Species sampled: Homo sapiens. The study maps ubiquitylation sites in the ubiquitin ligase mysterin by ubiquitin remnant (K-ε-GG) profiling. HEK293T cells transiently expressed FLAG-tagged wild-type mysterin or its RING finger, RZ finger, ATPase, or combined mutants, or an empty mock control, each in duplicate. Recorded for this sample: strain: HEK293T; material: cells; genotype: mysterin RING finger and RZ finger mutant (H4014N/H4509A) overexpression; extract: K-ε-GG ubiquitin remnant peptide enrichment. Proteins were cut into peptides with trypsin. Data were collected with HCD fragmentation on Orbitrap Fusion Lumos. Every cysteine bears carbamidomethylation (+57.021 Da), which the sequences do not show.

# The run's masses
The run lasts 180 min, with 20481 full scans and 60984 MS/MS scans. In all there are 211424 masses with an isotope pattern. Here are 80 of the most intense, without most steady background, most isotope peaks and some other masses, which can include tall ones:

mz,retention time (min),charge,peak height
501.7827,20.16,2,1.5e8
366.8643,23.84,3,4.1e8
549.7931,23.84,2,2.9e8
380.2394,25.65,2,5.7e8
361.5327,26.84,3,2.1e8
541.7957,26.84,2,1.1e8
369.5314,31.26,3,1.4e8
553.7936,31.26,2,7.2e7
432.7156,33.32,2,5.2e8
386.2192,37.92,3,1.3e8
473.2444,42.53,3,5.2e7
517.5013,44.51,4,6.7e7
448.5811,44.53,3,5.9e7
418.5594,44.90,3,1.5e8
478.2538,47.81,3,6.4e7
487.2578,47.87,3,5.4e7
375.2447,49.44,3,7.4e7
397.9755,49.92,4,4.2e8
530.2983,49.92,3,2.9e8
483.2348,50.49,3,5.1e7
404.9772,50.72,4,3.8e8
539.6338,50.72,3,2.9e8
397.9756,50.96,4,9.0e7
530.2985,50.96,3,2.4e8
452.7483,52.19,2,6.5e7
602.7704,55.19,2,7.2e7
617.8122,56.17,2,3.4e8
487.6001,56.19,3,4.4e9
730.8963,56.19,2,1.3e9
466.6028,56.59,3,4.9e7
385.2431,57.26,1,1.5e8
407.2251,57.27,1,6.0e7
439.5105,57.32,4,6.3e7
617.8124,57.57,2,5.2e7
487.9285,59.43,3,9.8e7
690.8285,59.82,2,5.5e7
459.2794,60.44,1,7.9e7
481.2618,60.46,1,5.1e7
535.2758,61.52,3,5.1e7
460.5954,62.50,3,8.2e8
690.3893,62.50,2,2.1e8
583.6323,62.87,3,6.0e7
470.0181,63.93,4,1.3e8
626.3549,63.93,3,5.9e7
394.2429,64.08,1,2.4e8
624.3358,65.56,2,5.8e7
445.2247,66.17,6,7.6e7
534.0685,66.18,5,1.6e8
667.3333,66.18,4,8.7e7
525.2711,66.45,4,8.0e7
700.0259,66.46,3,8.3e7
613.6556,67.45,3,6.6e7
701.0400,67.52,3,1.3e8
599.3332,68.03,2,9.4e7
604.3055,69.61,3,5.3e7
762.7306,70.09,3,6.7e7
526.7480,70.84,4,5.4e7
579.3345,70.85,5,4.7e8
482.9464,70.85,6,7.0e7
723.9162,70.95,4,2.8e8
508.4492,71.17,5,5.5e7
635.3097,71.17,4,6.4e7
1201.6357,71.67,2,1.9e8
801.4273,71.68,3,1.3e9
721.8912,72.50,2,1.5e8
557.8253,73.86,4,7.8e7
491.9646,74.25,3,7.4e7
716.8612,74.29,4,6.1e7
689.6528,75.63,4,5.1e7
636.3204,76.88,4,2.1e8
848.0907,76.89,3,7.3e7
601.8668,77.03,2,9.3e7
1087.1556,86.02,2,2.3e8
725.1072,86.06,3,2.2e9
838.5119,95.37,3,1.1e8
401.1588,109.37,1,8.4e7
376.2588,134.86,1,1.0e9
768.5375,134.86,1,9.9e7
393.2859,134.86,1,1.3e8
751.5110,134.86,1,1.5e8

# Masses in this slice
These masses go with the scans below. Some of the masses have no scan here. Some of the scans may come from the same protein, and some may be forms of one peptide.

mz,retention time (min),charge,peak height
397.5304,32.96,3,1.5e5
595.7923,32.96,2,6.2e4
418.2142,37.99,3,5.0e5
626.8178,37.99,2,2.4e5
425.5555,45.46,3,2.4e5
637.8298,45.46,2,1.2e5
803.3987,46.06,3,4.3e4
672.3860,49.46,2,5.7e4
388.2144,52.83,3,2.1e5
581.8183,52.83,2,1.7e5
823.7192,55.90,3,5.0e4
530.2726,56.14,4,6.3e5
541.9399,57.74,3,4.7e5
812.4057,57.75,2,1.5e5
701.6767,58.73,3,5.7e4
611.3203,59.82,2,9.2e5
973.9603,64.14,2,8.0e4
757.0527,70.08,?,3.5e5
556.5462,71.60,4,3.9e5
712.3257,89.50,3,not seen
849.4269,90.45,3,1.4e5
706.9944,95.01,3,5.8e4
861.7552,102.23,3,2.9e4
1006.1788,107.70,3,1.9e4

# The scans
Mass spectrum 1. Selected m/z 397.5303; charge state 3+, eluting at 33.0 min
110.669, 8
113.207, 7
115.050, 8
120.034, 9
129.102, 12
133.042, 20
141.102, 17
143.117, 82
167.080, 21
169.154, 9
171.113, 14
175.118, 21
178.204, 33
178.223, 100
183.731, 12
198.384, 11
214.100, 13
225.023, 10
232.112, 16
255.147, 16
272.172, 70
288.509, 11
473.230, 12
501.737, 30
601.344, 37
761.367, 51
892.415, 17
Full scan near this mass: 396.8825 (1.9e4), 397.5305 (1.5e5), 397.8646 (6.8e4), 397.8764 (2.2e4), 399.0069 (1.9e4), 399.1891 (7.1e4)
Annotation: imm(C(cam)) = 133.042 | a2 = 143.117 | b2 = 171.113 | y1 = 175.118 | y2-NH3 = 255.147 | y2 = 272.172 | y7-H2O++ = 501.737 | y4 = 601.344 | y5 = 761.367 | y6 = 892.415
Possible identities:
- AVQMCSK(+114.04)PR [near certain]
Source protein: Nucleosome-remodeling factor subunit BPTF (BPTF, Q12830)

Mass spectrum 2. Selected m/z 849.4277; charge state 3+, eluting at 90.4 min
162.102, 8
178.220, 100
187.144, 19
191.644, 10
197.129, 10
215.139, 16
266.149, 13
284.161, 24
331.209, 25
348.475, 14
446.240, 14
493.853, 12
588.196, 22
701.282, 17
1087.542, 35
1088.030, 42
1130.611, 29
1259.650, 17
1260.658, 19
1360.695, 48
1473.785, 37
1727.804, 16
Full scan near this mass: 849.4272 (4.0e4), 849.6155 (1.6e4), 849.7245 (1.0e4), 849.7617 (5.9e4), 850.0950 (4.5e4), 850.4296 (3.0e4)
Annotation: a2 = 187.144 | b2-H2O = 197.129 | b2 = 215.139 | b3-H2O = 284.161 | y3 = 331.209 | y4 = 446.240 | int. PDMED = 588.196 | int. PDMEDI = 701.282 | y18++ = 1087.542 | y9 = 1130.611 | y10 = 1259.650 | y10 isotope = 1260.658 | y11 = 1360.695 | y12 = 1473.785 | b16-H2O = 1727.804
Possible identities:
- ITSAPDMEDILTESEIK(+114.04)LDGVR [very likely]
Source protein: Translin-associated protein X (TSNAX, Q99598)

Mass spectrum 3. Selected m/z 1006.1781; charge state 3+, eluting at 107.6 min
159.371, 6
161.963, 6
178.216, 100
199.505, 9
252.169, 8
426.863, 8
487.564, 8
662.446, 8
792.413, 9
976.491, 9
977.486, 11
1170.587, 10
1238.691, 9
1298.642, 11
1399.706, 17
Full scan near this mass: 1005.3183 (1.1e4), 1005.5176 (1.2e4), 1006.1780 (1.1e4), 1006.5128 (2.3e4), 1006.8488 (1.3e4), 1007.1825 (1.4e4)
Annotation: y6 = 792.413 | b8 = 976.491 | b8 isotope = 977.486 | y10 = 1298.642 | y11 = 1399.706
Possible identities:
- FPQNYNLVTENLALTEYTLYLGFHR [toss-up]
Source protein: Ubiquitin conjugation factor E4 A (UBE4A, Q14139), if the peptide is right

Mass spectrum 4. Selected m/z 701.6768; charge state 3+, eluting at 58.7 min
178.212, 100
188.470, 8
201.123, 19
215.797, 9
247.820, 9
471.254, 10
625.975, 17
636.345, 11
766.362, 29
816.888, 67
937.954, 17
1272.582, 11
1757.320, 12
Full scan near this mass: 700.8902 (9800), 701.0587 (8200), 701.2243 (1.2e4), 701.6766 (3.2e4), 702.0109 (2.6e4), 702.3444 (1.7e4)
Annotation: a2 = 201.123 | b3 = 471.254 | y13++ = 766.362 | y14++ = 816.888 | y15++ = 937.954
Possible identities:
- DLK(+114.04)TMTDVVGNPEEERR [toss-up]
Source protein: SWI/SNF-related matrix-associated actin-dependent regulator of chromatin subfamily D member 1 (SMARCD1, Q96GM5), if the peptide is right

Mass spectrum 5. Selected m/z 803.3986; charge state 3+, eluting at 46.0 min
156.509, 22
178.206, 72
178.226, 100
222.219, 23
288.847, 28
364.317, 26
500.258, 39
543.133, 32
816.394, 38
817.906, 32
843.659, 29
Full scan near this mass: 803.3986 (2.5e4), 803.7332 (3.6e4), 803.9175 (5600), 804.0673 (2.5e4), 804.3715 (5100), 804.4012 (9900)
Annotation: y4 = 500.258 | y7 = 816.394 | y15-H2O++ = 817.906
Possible identities:
- SK(+114.04)PVETPPEQNGTLTSQPNNR [toss-up]
Source protein: Synaptosomal-associated protein 29 (SNAP29, O95721), if the peptide is right

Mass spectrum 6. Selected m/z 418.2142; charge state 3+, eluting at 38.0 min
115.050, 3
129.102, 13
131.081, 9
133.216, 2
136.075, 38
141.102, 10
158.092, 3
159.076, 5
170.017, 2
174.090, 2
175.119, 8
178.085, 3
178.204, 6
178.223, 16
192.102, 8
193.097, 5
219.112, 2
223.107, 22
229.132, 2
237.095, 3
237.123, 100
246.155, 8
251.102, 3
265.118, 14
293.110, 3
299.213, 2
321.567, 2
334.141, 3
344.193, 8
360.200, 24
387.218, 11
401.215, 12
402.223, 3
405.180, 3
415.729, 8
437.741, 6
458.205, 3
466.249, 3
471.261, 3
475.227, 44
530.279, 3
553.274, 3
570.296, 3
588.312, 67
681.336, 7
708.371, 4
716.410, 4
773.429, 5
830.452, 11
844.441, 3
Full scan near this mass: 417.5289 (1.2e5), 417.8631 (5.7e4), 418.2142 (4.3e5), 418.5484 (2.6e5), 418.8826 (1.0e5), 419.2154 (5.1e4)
Annotation: int. SA-CO = 131.081 | imm(Y) = 136.075 | y1-NH3 = 158.092 | int. SA = 159.076 | y1 = 175.119 | int. YS-CO = 223.107 | y2-NH3 = 229.132 | a2 = 237.123 | y2 = 246.155 | int. YS = 251.102 | b2 = 265.118 | b3-H2O = 334.141 | y3 = 360.200 | int. SAK(+114.04) = 401.215 | b4-H2O = 405.180 | y6++ = 415.729 | y4-NH3 = 458.205 | y4 = 475.227 | y5-H2O = 570.296 | y5 = 588.312 | y6 = 830.452
Possible identities:
- TYSAK(+114.04)LDNAR [near certain]
Source protein: Prelamin-A/C (LMNA, P02545)

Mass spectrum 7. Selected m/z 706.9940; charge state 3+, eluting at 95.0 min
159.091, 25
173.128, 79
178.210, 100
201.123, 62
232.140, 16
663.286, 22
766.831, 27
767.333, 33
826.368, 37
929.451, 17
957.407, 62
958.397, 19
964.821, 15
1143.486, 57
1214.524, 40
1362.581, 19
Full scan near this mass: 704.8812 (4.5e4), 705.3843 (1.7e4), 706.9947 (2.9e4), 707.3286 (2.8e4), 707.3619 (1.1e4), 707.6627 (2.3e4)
Annotation: imm(W) = 159.091 | a2 = 173.128 | b2 = 201.123 | y2 = 232.140 | y12++ = 766.831 | y12++ isotope = 767.333 | y6 = 826.368 | y7 = 957.407 | y8 = 1143.486 | y9 = 1214.524
Possible identities:
- SLVTWGNFAWMYYHMGR [very likely]
Source protein: Antiviral innate immune response effector IFIT1 (IFIT1, P09914)

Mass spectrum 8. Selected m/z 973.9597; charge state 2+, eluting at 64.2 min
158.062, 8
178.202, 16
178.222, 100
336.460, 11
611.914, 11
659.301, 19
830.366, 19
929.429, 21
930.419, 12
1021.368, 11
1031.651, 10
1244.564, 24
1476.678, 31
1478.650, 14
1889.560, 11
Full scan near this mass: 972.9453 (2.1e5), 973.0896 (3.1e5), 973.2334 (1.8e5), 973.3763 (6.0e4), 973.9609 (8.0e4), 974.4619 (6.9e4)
Annotation: y5 = 659.301 | y7 = 830.366 | y8 = 929.429 | y11 = 1244.564 | y13 = 1476.678
Possible identities:
- DLK(+114.04)TMTDVVGNPEEER [very likely]
Source protein: SWI/SNF-related matrix-associated actin-dependent regulator of chromatin subfamily D member 1 (SMARCD1, Q96GM5)

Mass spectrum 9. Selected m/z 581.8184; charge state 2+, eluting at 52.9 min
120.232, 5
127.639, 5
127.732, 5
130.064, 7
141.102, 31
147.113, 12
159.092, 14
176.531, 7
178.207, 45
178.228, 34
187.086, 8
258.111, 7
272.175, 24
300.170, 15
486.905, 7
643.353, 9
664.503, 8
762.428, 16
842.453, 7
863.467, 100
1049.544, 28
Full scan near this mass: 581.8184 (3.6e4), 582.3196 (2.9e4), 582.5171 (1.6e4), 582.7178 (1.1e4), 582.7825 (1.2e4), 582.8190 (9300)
Annotation: y1 = 147.113 | imm(W) = 159.092 | a2 = 272.175 | b2 = 300.170 | y6 = 863.467 | y7 = 1049.544
Possible identities:
- IWTEK(+114.04)IMK [very likely]
Source protein: Endophilin-B1 (SH3GLB1, Q9Y371)

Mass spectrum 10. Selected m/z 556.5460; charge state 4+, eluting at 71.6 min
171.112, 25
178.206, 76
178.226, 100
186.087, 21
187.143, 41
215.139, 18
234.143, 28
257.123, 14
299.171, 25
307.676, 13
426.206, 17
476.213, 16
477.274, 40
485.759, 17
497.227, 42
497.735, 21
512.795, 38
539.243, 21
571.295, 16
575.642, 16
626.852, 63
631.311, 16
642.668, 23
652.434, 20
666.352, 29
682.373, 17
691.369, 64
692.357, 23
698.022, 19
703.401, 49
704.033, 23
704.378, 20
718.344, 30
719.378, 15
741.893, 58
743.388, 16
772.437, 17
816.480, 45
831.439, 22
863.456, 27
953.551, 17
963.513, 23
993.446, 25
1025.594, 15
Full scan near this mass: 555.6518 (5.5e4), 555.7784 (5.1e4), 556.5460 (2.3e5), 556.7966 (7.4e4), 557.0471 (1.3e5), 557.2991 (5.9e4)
Annotation: b2 = 171.112 | y2 = 234.143 | int. GQA = 257.123 | b3 = 299.171 | y8++ = 477.274 | y9++ = 512.795 | y14+++ = 575.642 | y11++ = 626.852 | y12-H2O++ = 682.373 | y12++ = 691.369 | y6 = 703.401 | y18+++ = 704.033 | y13++ = 741.893 | y7 = 816.480 | y8 = 953.551
Possible identities:
- LGQAEK(+114.04)TELDAHLENLLSK [near certain]
Source protein: Endophilin-B1 (SH3GLB1, Q9Y371)

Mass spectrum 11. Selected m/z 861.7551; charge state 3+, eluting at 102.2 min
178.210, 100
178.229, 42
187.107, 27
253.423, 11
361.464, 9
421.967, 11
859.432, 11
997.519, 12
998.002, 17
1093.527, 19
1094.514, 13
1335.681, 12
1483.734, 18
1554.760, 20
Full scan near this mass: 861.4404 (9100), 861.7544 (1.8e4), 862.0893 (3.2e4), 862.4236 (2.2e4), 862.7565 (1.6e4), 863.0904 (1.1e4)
Annotation: a2 = 187.107 | y7 = 859.432 | y16++ = 997.519 | y9 = 1093.527 | y10 = 1335.681
Possible identities:
- DVNSSSPVMLAFK(+114.04)SFQQELDAR [toss-up]
Source protein: Translin-associated protein X (TSNAX, Q99598), if the peptide is right

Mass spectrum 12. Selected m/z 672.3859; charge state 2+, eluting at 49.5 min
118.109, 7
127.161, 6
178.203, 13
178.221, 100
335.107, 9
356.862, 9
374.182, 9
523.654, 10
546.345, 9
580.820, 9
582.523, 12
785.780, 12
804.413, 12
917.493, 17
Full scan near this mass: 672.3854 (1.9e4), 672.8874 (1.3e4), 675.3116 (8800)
Annotation: y7 = 804.413 | y8 = 917.493
Possible identities:
- AIK(+114.04)IEQASLTR [toss-up]
Source protein: Antiviral innate immune response effector IFIT1 (IFIT1, P09914), if the peptide is right

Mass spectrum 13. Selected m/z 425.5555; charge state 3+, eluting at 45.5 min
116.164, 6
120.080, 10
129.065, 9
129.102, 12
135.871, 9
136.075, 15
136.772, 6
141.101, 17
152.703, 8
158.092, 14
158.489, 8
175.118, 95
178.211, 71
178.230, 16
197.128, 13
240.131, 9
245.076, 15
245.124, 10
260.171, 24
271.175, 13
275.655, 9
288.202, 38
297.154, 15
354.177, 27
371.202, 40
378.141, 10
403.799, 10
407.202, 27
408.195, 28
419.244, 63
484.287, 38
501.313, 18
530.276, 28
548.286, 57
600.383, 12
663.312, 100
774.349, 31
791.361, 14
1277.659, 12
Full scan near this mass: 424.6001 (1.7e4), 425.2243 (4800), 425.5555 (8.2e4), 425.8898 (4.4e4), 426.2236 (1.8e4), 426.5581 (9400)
Annotation: y1-NH3 = 158.092 | y1 = 175.118 | int. DE = 245.076 | y2-NH3 = 271.175 | y2 = 288.202 | b2-NH3 = 354.177 | b2 = 371.202 | y3 = 419.244 | b3 = 484.287 | y4-H2O = 530.276 | y4 = 548.286 | y5 = 663.312 | y6-NH3 = 774.349 | y6 = 791.361
Possible identities:
- K(+114.04)QLQDEMLR [near certain]
Source protein: Prelamin-A/C (LMNA, P02545)

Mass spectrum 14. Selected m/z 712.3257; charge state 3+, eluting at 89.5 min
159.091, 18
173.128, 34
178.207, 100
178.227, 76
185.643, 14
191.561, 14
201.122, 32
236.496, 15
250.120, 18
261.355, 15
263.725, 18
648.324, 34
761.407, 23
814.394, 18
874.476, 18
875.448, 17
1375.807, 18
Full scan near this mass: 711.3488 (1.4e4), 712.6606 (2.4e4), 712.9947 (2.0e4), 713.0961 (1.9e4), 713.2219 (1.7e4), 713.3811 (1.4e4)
Annotation: imm(W) = 159.091 | a2 = 173.128 | b2 = 201.122
Possible identities:
- SLVTWGNFAWM(+15.99)YYHMGR [toss-up]
- SLVTWGNFAWMYYHM(+15.99)GR [long shot]
The doubt is over which residue is modified.
Source protein: Antiviral innate immune response effector IFIT1 (IFIT1, P09914), if the peptide is right

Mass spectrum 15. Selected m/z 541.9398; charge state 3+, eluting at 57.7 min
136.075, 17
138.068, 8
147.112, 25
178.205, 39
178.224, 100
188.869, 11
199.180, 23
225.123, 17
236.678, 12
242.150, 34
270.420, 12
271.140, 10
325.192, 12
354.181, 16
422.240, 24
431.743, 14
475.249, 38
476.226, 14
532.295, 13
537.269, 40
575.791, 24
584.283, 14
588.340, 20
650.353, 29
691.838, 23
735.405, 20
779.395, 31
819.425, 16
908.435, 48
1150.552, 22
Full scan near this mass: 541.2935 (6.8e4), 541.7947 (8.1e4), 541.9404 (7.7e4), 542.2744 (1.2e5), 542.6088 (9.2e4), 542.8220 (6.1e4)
Annotation: y1 = 147.112 | b2-NH3 = 225.123 | b2 = 242.150 | b3-H2O = 325.192 | y3 = 422.240 | y4 = 537.269 | y8++ = 575.791 | y5 = 650.353 | y10++ = 691.838 | y6 = 779.395 | y7 = 908.435
Possible identities:
- LQTMK(+114.04)EELDFQK [near certain]
Source protein: Prelamin-A/C (LMNA, P02545)

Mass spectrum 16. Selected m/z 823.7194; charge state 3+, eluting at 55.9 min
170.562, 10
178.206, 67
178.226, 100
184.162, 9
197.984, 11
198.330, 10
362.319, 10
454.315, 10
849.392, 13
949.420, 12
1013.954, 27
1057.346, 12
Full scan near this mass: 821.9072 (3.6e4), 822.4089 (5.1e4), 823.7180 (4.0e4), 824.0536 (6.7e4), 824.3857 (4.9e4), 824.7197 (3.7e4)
Annotation: y14++ = 849.392 | y16++ = 949.420 | y17++ = 1013.954
Possible identities:
- SLK(+114.04)EAENLMQEEHDNQANVR [toss-up]
Source protein: Antiviral innate immune response effector IFIT1 (IFIT1, P09914), if the peptide is right

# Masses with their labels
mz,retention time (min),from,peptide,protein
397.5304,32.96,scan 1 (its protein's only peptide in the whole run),AVQMCSK(+114.04)PR,BPTF (rests on one peptide)
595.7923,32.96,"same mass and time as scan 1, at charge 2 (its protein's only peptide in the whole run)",AVQMCSK(+114.04)PR,BPTF (rests on one peptide)
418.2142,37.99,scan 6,TYSAK(+114.04)LDNAR,LMNA
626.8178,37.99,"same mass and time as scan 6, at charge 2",TYSAK(+114.04)LDNAR,LMNA
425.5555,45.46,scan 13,K(+114.04)QLQDEMLR,LMNA
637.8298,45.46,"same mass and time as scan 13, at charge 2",K(+114.04)QLQDEMLR,LMNA
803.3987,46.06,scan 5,SK(+114.04)PVETPPEQNGTLTSQPNNR (uncertain),"SNAP29, if the peptide is right"
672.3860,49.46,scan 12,AIK(+114.04)IEQASLTR (uncertain),"IFIT1, if the peptide is right"
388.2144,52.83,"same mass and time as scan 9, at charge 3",IWTEK(+114.04)IMK,SH3GLB1
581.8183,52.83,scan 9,IWTEK(+114.04)IMK,SH3GLB1
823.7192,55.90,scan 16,SLK(+114.04)EAENLMQEEHDNQANVR (uncertain),"IFIT1, if the peptide is right"
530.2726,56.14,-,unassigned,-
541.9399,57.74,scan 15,LQTMK(+114.04)EELDFQK,LMNA
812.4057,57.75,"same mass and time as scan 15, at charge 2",LQTMK(+114.04)EELDFQK,LMNA
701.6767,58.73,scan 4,DLK(+114.04)TMTDVVGNPEEERR (uncertain),"SMARCD1, if the peptide is right"
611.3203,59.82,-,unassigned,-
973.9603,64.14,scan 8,DLK(+114.04)TMTDVVGNPEEER,SMARCD1
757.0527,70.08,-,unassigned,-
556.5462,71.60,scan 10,LGQAEK(+114.04)TELDAHLENLLSK,SH3GLB1
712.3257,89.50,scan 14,SLVTWGNFAWM(+15.99)YYHMGR (only a guess),"IFIT1, if the peptide is right"
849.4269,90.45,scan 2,ITSAPDMEDILTESEIK(+114.04)LDGVR,TSNAX
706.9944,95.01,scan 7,SLVTWGNFAWMYYHMGR,IFIT1
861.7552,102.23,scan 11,DVNSSSPVMLAFK(+114.04)SFQQELDAR (uncertain),"TSNAX, if the peptide is right"
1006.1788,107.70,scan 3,FPQNYNLVTENLALTEYTLYLGFHR (uncertain),"UBE4A, if the peptide is right"

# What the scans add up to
- Scans 6, 13 and 15: 3 peptides of Prelamin-A/C (LMNA, P02545). These scans cover residues 181-189, 197-208 and 266-275 of its 664 residues.
- Scans 9 and 10: 2 peptides of Endophilin-B1 (SH3GLB1, Q9Y371). These scans cover residues 30-48 and 54-61 of its 365 residues.